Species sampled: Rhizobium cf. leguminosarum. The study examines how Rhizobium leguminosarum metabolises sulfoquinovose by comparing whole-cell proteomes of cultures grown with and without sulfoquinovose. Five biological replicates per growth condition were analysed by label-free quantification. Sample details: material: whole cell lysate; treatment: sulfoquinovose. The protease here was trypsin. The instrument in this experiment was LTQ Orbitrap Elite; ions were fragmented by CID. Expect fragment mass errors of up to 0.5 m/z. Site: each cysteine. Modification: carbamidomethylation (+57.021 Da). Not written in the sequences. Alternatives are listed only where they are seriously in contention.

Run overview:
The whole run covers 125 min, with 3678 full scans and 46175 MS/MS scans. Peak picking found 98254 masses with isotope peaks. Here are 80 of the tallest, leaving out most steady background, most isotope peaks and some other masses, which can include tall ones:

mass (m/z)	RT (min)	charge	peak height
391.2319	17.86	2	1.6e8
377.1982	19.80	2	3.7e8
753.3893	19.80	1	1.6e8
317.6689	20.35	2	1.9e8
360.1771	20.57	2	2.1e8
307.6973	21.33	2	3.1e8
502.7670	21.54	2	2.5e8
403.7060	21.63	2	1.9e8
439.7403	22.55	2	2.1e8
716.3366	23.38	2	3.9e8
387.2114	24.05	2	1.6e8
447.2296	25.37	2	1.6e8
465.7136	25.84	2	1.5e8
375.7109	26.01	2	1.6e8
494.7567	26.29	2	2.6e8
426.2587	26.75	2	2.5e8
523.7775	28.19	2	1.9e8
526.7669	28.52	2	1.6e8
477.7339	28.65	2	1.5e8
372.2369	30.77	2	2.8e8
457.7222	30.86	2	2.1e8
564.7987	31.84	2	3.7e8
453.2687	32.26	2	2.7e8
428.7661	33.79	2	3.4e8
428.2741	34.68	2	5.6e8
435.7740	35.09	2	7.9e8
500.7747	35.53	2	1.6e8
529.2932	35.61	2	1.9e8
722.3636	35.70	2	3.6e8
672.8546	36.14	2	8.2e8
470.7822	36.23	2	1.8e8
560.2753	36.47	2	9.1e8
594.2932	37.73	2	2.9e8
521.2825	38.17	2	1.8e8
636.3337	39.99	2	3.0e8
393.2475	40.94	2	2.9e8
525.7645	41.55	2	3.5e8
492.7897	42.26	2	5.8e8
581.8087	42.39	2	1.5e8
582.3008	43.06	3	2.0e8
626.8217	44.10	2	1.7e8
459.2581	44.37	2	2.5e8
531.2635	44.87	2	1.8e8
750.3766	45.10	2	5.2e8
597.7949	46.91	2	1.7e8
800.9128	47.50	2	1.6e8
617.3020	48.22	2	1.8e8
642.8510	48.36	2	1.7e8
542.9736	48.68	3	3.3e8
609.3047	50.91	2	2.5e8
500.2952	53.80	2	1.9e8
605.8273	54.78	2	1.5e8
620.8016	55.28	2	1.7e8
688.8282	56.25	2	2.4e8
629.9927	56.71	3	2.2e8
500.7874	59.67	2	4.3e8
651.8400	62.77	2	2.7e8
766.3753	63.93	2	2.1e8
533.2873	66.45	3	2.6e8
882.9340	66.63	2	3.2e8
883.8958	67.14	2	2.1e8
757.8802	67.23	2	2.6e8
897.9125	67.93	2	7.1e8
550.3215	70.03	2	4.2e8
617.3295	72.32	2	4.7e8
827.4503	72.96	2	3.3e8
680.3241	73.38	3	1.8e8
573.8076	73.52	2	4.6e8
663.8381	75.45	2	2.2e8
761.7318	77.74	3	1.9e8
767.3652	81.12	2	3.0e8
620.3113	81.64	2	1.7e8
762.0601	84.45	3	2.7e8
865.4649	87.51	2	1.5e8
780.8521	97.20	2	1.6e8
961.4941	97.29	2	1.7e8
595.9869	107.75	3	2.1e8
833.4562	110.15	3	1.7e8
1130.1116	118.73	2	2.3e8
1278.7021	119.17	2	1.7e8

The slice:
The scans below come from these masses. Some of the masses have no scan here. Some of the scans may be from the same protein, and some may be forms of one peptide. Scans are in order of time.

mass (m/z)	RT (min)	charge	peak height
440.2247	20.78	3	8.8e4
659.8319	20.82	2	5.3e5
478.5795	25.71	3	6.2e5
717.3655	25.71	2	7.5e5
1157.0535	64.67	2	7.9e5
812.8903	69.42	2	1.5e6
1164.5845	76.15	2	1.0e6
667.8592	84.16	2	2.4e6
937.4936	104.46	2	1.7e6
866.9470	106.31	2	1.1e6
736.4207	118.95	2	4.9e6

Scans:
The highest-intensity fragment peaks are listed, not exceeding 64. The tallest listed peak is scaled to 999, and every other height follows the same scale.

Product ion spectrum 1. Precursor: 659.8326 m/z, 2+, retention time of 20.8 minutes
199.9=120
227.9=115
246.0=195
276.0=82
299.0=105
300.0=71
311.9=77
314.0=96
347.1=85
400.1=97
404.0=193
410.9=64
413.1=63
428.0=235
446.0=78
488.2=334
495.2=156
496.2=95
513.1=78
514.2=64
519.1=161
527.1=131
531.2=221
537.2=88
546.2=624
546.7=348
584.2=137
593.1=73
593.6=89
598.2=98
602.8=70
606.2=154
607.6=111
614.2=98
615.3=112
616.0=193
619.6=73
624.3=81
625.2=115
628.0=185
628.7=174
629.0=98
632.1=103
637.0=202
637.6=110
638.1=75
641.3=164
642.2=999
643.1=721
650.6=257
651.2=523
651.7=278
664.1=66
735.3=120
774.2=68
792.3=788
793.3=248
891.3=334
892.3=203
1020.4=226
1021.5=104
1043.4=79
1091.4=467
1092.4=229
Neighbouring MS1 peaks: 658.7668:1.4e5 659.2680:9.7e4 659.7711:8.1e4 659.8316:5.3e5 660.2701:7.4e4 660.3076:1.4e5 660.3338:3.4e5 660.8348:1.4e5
Peptide: NIAEVGTDDTRK
Estimated probability: 0.99
Protein: Sugar ABC transporter substrate-binding protein (A4A59_34955, A0A154I8R0, Rhizobium leguminosarum)
Fragment assignments: 404.0: y3; 519.1: y4; 735.3: y6; 792.3: y7; 891.3: y8; 446.0: y8++; 1020.4: y9; 1091.4: y10; 546.2: y10++; 602.8: y11++; 299.0: b3; 428.0: b4; 527.1: b5; 584.2: b6; 774.2: y7-H2O; 410.9: b4-NH3; 199.9: a2; 400.1: a4; 651.2: prec-H2O++; 793.3: y7 isotope; 892.3: y8 isotope; 1021.5: y9 isotope; 1092.4: y10 isotope

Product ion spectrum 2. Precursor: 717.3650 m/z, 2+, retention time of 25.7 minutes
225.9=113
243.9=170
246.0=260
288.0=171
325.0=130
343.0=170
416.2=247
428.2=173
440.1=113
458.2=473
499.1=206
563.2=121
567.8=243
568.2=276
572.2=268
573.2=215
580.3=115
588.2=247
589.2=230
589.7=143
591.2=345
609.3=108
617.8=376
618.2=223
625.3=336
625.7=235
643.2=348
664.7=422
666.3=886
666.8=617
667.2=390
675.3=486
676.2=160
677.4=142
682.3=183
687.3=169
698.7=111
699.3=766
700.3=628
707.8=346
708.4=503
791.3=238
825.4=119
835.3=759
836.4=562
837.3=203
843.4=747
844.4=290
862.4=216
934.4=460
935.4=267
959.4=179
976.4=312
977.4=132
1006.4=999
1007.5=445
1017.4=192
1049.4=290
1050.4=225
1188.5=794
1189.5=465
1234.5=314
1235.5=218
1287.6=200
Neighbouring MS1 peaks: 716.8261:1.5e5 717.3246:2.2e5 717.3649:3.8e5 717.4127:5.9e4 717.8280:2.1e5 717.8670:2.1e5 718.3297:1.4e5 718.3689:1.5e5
Peptide: ALDKYEAANPDVK
Estimated probability: 0.99
Protein: Sugar ABC transporter substrate-binding protein (A4A59_34955, A0A154I8R0, Rhizobium leguminosarum)
Fragment assignments: 246.0: y2; 458.2: y4; 572.2: y5; 643.2: y6; 843.4: y8; 1006.4: y9; 567.8: y10++; 625.3: y11++; 428.2: b4; 591.2: b5; 791.3: b7; 862.4: b8; 976.4: b9; 1188.5: b11; 1287.6: b12; 440.1: y4-H2O; 825.4: y8-H2O; 959.4: b9-NH3; 563.2: a5; 708.4: prec-H2O++; 977.4: b9 isotope; 1007.5: y9 isotope; 1189.5: b11 isotope

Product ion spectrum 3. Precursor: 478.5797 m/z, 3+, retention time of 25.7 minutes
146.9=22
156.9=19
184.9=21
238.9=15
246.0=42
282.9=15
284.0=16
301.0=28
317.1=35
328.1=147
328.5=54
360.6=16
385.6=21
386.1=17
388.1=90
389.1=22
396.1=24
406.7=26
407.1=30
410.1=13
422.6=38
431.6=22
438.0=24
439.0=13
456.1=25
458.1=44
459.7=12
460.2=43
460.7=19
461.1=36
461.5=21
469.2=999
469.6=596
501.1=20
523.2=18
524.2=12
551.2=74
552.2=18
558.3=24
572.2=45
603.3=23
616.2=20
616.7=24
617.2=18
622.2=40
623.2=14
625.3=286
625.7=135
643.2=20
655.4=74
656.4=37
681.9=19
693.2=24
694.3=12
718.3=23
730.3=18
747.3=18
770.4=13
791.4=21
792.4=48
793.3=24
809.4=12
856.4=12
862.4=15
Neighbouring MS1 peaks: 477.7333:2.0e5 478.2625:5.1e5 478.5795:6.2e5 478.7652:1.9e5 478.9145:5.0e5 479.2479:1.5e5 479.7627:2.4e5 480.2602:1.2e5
The same neutral mass as scan 2, at another charge and at about the same time. Recurring here: that scan's b7, y2, y4, y5 and y11++.
Peptide: ALDKYEAANPDVK
Estimated probability: 0.99
Protein: Sugar ABC transporter substrate-binding protein (A4A59_34955, A0A154I8R0, Rhizobium leguminosarum)
Fragment assignments: 146.9: y1; 246.0: y2; 458.1: y4; 572.2: y5; 625.3: y11++; 184.9: b2; 791.4: b7; 396.1: b7++; 431.6: b8++; 388.1: b7-NH3++

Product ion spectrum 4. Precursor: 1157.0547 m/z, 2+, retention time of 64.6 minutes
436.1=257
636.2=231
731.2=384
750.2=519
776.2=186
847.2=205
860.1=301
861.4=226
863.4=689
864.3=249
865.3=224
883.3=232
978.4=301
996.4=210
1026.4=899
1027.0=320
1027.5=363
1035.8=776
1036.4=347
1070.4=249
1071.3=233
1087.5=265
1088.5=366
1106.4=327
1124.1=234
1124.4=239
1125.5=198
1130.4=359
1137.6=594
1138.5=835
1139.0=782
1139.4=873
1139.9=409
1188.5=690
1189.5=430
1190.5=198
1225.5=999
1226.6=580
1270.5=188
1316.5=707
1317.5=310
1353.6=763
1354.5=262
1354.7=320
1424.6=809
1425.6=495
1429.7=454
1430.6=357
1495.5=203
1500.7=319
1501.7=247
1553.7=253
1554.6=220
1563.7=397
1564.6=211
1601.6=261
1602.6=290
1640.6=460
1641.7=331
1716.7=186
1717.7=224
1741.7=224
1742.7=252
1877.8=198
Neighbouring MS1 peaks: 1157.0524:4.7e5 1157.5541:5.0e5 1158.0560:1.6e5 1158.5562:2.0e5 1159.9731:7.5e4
Peptide: IETGGNTSEAQAQYLNTVMSAK
Estimated probability: 0.99
Protein: Sugar ABC transporter substrate-binding protein (A4A59_34955, A0A154I8R0, Rhizobium leguminosarum)
Fragment assignments: 436.1: y4; 636.2: y6; 750.2: y7; 863.4: y8; 1026.4: y9; 1225.5: y11; 1353.6: y12; 1424.6: y13; 1553.7: y14; 1640.6: y15; 1741.7: y16; 1035.8: y20++; 1088.5: b11; 1563.7: b15; 1877.8: b18; 1070.4: b11-H2O; 1270.5: b13-NH3; 861.4: a9; 864.3: y8 isotope; 1226.6: y11 isotope; 1354.5: y12 isotope; 1425.6: y13 isotope; 1554.6: y14 isotope; 1564.6: b15 isotope; 1641.7: y15 isotope; 1742.7: y16 isotope

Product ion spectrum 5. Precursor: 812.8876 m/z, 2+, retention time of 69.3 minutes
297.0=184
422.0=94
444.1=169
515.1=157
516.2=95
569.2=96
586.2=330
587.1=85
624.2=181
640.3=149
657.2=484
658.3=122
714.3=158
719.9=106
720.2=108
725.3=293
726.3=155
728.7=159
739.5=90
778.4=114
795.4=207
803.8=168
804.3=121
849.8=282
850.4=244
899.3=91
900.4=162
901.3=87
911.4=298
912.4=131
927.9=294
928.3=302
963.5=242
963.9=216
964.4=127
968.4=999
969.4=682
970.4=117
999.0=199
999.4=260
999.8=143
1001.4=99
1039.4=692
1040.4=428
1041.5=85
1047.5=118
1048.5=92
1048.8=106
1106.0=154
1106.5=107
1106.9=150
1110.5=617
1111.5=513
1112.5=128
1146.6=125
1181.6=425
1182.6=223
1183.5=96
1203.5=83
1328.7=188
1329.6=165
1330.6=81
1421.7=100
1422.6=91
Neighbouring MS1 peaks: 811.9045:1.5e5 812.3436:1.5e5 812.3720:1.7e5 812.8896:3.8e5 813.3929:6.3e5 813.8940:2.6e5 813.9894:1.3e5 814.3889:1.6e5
Peptide: PAQFAAAGWTSDFAGK
Estimated probability: 0.99
Protein: Sugar ABC transporter substrate-binding protein (A4A59_34955, A0A154I8R0, Rhizobium leguminosarum)
Fragment assignments: 624.2: y6; 725.3: y7; 911.4: y8; 968.4: y9; 1039.4: y10; 1110.5: y11; 1181.6: y12; 1328.7: y13; 297.0: b3; 444.1: b4; 515.1: b5; 586.2: b6; 657.2: b7; 714.3: b8; 900.4: b9; 1001.4: b10; 1203.5: b12; 1421.7: b14; 569.2: b6-NH3; 640.3: b7-NH3; 803.8: prec-H2O++; 587.1: b6 isotope; 658.3: b7 isotope; 726.3: y7 isotope; 901.3: b9 isotope; 912.4: y8 isotope; 969.4: y9 isotope; 1040.4: y10 isotope; 1111.5: y11 isotope; 1182.6: y12 isotope; 1329.6: y13 isotope; 1422.6: b14 isotope

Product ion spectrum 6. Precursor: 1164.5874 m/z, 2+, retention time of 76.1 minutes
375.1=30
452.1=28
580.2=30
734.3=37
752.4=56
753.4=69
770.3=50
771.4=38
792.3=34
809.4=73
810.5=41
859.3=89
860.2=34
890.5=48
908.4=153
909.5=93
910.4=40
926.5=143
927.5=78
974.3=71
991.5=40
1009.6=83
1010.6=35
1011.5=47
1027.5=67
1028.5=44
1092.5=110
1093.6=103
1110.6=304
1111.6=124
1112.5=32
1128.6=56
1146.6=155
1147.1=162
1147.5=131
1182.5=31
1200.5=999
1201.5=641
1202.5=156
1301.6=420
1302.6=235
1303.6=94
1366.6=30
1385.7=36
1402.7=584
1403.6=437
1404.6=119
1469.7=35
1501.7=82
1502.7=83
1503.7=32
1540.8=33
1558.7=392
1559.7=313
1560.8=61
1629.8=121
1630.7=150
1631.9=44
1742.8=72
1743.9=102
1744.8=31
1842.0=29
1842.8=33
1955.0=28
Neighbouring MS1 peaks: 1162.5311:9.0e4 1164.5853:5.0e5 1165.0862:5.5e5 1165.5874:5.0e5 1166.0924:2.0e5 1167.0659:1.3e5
Peptide: TTVNAVLAGVTTPEDGADQIEAR
Estimated probability: 0.99
Protein: a variant or close relative of Sugar ABC transporter substrate-binding protein (A4A59_34955, A0A154I8R0, Rhizobium leguminosarum)
Fragment assignments: 375.1: y3; 859.3: y8; 974.3: y9; 1200.5: y11; 1301.6: y12; 1402.7: y13; 1501.7: y14; 1558.7: y15; 1629.8: y16; 1742.8: y17; 1842.0: y18; 770.3: b8; 926.5: b10; 1027.5: b11; 1128.6: b12; 1469.7: b15; 1182.5: y11-H2O; 1385.7: y13-NH3; 1540.8: y15-H2O; 752.4: b8-H2O; 753.4: b8-NH3; 809.4: b9-H2O; 908.4: b10-H2O; 1009.6: b11-H2O; 1110.6: b12-H2O; 860.2: y8 isotope; 927.5: b10 isotope; 1028.5: b11 isotope; 1201.5: y11 isotope; 1302.6: y12 isotope; 1403.6: y13 isotope; 1502.7: y14 isotope; 1559.7: y15 isotope; 1630.7: y16 isotope; 1842.8: y18 isotope

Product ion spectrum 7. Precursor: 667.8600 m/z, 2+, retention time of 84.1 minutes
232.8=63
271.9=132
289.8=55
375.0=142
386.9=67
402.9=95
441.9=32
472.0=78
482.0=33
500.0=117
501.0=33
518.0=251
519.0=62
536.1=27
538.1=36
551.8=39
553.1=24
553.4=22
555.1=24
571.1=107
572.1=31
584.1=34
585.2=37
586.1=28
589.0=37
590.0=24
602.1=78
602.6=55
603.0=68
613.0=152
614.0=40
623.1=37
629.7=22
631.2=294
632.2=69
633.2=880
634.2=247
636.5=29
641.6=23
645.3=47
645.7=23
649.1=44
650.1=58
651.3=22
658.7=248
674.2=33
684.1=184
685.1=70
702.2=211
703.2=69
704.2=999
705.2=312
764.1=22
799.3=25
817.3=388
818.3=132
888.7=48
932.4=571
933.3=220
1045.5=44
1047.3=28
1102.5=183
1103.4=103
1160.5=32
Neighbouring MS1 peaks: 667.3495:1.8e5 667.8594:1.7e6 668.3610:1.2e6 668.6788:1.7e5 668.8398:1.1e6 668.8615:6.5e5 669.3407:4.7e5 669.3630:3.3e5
Peptide: MTGLDIAPTFIR
Estimated probability: 0.99
Protein: Class I SAM-dependent methyltransferase (HLI17_13080, A0A7Y2R4Q0, Rhizobium laguerreae)
Fragment assignments: 536.1: y4; 633.2: y5; 704.2: y6; 817.3: y7; 932.4: y8; 1045.5: y9; 1102.5: y10; 551.8: y10++; 602.1: y11++; 232.8: b2; 289.8: b3; 402.9: b4; 518.0: b5; 631.2: b6; 702.2: b7; 799.3: b8; 1047.3: b10; 1160.5: b11; 271.9: b3-H2O; 500.0: b5-H2O; 613.0: b6-H2O; 684.1: b7-H2O; 375.0: a4; 674.2: a7; 658.7: prec-H2O++; 501.0: b5-H2O isotope; 519.0: b5 isotope; 614.0: b6-H2O isotope; 632.2: b6 isotope; 634.2: y5 isotope; 685.1: b7-H2O isotope; 703.2: b7 isotope; 705.2: y6 isotope; 818.3: y7 isotope; 933.3: y8 isotope; 1103.4: y10 isotope

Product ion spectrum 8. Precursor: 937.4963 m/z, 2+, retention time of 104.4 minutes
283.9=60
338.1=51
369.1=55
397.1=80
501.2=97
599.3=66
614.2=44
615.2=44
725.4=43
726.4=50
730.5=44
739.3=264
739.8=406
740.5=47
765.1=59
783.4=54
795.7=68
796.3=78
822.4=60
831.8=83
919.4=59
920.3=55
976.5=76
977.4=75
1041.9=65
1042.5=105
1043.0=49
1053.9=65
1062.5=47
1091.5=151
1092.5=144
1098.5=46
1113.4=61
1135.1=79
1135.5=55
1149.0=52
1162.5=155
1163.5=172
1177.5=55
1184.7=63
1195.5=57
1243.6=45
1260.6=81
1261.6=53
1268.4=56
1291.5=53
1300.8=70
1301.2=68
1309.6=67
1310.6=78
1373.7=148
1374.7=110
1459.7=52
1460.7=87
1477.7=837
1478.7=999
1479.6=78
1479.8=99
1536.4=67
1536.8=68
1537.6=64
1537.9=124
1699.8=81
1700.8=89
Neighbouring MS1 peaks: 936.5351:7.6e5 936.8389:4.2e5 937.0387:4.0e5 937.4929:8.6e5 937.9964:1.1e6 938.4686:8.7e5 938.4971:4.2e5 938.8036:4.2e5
Peptide: VIALPAFADSQFLYYR
Estimated probability: 0.99
Protein: Sugar ABC transporter substrate-binding protein (A4A59_34955, A0A154I8R0, Rhizobium leguminosarum)
Fragment assignments: 338.1: y2; 501.2: y3; 614.2: y4; 976.5: y7; 1091.5: y8; 1162.5: y9; 1309.6: y10; 1477.7: y12; 739.8: y12++; 831.8: y14++; 397.1: b4; 783.4: b8; 1113.4: b11; 1260.6: b12; 1373.7: b13; 1536.8: b14; 1699.8: b15; 1291.5: y10-H2O; 1459.7: y12-H2O; 822.4: y14-H2O++; 1243.6: b12-NH3; 1261.6: b12 isotope; 1374.7: b13 isotope; 1700.8: b15 isotope

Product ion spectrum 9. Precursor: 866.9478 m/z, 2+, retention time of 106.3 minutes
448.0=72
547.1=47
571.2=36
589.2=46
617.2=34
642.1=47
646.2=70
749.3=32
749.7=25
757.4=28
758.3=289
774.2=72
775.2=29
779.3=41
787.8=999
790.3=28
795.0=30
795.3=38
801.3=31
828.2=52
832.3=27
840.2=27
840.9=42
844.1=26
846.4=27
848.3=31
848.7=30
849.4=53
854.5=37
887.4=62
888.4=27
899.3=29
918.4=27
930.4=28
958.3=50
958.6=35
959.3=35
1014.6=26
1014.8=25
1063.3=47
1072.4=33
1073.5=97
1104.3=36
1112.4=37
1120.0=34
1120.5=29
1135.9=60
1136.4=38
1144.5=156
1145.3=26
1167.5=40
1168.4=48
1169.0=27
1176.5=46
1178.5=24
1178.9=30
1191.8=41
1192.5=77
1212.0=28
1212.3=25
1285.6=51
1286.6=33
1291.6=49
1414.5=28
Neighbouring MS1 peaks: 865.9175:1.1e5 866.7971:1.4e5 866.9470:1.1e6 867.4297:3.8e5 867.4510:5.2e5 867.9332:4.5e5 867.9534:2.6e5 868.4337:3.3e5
Peptide: SAPWFADALQVVETAK
Estimated probability: 0.99
Protein: Sugar ABC transporter substrate-binding protein (A4A59_34955, A0A154I8R0, Rhizobium leguminosarum)
Fragment assignments: 448.0: y4; 547.1: y5; 646.2: y6; 774.2: y7; 887.4: y8; 958.3: y9; 1073.5: y10; 1144.5: y11; 1291.6: y12; 787.8: y14++; 589.2: b5; 775.2: b7; 959.3: b9; 1285.6: b12; 1414.5: b13; 571.2: b5-H2O; 642.1: b6-H2O; 828.2: b8-H2O; 1168.4: b11-H2O; 758.3: b7-NH3 or b14++; 888.4: y8 isotope; 1145.3: y11 isotope; 1286.6: b12 isotope

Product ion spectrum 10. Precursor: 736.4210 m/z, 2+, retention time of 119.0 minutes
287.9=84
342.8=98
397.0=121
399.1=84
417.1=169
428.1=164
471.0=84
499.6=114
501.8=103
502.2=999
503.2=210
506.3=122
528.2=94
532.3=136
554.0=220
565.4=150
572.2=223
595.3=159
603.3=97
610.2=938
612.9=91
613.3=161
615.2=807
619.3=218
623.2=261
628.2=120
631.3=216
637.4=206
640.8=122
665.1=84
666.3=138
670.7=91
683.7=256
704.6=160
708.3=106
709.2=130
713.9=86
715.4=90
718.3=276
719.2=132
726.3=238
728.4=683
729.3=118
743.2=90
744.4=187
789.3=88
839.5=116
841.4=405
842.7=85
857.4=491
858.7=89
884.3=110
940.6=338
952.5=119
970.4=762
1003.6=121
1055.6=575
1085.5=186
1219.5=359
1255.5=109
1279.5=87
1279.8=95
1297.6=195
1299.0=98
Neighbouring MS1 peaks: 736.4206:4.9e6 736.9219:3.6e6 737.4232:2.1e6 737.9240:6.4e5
Peptide: DTSLDVLILDVIR
Estimated probability: 0.99
Protein: Sugar ABC transporter substrate-binding protein (A4A59_34955, A0A154I8R0, Rhizobium leguminosarum)
Fragment assignments: 502.2: y4; 615.2: y5; 728.4: y6; 841.4: y7; 940.6: y8; 1055.6: y9; 528.2: y9++; 417.1: b4; 631.3: b6; 744.4: b7; 857.4: b8; 970.4: b9; 1085.5: b10; 1297.6: b12; 399.1: b4-H2O; 613.3: b6-H2O; 726.3: b7-H2O; 952.5: b9-H2O; 1279.5: b12-H2O; 503.2: y4 isotope; 729.3: y6 isotope

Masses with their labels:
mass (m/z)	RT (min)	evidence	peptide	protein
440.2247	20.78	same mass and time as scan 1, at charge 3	NIAEVGTDDTRK	Sugar ABC transporter substrate-binding protein (A0A154I8R0)
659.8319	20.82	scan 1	NIAEVGTDDTRK	Sugar ABC transporter substrate-binding protein (A0A154I8R0)
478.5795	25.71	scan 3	ALDKYEAANPDVK	Sugar ABC transporter substrate-binding protein (A0A154I8R0)
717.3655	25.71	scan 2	ALDKYEAANPDVK	Sugar ABC transporter substrate-binding protein (A0A154I8R0)
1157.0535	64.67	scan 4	IETGGNTSEAQAQYLNTVMSAK	Sugar ABC transporter substrate-binding protein (A0A154I8R0)
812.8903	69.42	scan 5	PAQFAAAGWTSDFAGK	Sugar ABC transporter substrate-binding protein (A0A154I8R0)
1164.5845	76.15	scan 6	TTVNAVLAGVTTPEDGADQIEAR	a variant or close relative of Sugar ABC transporter substrate-binding protein (A0A154I8R0)
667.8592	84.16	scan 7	MTGLDIAPTFIR	Class I SAM-dependent methyltransferase (A0A7Y2R4Q0)
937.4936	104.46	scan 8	VIALPAFADSQFLYYR	Sugar ABC transporter substrate-binding protein (A0A154I8R0)
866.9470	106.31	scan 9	SAPWFADALQVVETAK	Sugar ABC transporter substrate-binding protein (A0A154I8R0)
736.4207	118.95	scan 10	DTSLDVLILDVIR	Sugar ABC transporter substrate-binding protein (A0A154I8R0)

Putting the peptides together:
- Scans 1, 2, 3, 4, 5, 6, 8, 9 and 10: 8 peptides of Sugar ABC transporter substrate-binding protein (A4A59_34955, A0A154I8R0, Rhizobium leguminosarum) or of its close relatives.